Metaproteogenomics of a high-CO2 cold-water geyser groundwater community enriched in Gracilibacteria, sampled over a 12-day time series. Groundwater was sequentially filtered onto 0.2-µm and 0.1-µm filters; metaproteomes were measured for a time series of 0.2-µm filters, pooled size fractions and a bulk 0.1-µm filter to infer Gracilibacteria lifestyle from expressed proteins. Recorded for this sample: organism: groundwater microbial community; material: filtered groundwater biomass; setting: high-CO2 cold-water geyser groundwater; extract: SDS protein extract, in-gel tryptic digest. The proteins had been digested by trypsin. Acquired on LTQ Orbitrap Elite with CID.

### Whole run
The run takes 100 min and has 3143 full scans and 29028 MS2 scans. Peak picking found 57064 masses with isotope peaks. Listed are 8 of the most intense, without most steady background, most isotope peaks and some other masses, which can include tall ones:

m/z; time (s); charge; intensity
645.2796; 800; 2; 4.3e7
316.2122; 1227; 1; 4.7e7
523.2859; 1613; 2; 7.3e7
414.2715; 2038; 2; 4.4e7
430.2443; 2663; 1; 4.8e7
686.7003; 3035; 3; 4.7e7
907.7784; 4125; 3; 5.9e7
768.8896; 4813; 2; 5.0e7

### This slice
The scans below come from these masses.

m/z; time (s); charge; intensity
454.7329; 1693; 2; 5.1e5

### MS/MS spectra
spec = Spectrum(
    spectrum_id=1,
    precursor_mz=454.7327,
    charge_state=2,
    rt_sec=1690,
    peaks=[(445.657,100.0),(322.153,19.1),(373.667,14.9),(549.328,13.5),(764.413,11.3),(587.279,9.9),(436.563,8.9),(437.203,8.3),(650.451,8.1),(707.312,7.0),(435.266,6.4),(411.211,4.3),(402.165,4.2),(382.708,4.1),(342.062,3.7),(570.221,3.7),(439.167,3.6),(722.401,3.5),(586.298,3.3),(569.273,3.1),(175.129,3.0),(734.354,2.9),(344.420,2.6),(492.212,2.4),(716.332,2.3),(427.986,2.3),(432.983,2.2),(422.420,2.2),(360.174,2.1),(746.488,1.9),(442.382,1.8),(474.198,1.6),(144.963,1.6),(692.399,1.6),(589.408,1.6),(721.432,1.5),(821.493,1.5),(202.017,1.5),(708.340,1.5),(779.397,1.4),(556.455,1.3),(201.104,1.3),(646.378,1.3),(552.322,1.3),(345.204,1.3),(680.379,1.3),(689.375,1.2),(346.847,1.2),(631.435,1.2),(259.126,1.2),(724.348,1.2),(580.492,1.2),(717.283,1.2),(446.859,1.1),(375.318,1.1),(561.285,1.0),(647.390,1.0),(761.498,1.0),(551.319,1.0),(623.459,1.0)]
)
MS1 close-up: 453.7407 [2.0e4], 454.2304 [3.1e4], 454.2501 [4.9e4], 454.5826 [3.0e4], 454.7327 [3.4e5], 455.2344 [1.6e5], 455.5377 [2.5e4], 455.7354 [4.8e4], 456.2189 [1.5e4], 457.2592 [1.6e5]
ID: SGGGTNIFR
Confidence: confident, 99%
Interpreted peaks: 382.708 [y7++]; 411.211 [y8++]; 435.266 [y3]; 474.198 [b6]; 549.328 [y4]; 569.273 [b7-H2O]; 587.279 [b7]; 689.375 [y6-H2O]; 716.332 [b8-H2O]; 734.354 [b8]; 764.413 [y7]

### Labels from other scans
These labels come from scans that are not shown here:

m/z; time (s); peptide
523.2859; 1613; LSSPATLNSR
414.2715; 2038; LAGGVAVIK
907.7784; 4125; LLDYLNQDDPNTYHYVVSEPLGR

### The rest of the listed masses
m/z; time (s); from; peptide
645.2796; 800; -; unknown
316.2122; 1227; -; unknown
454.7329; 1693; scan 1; SGGGTNIFR
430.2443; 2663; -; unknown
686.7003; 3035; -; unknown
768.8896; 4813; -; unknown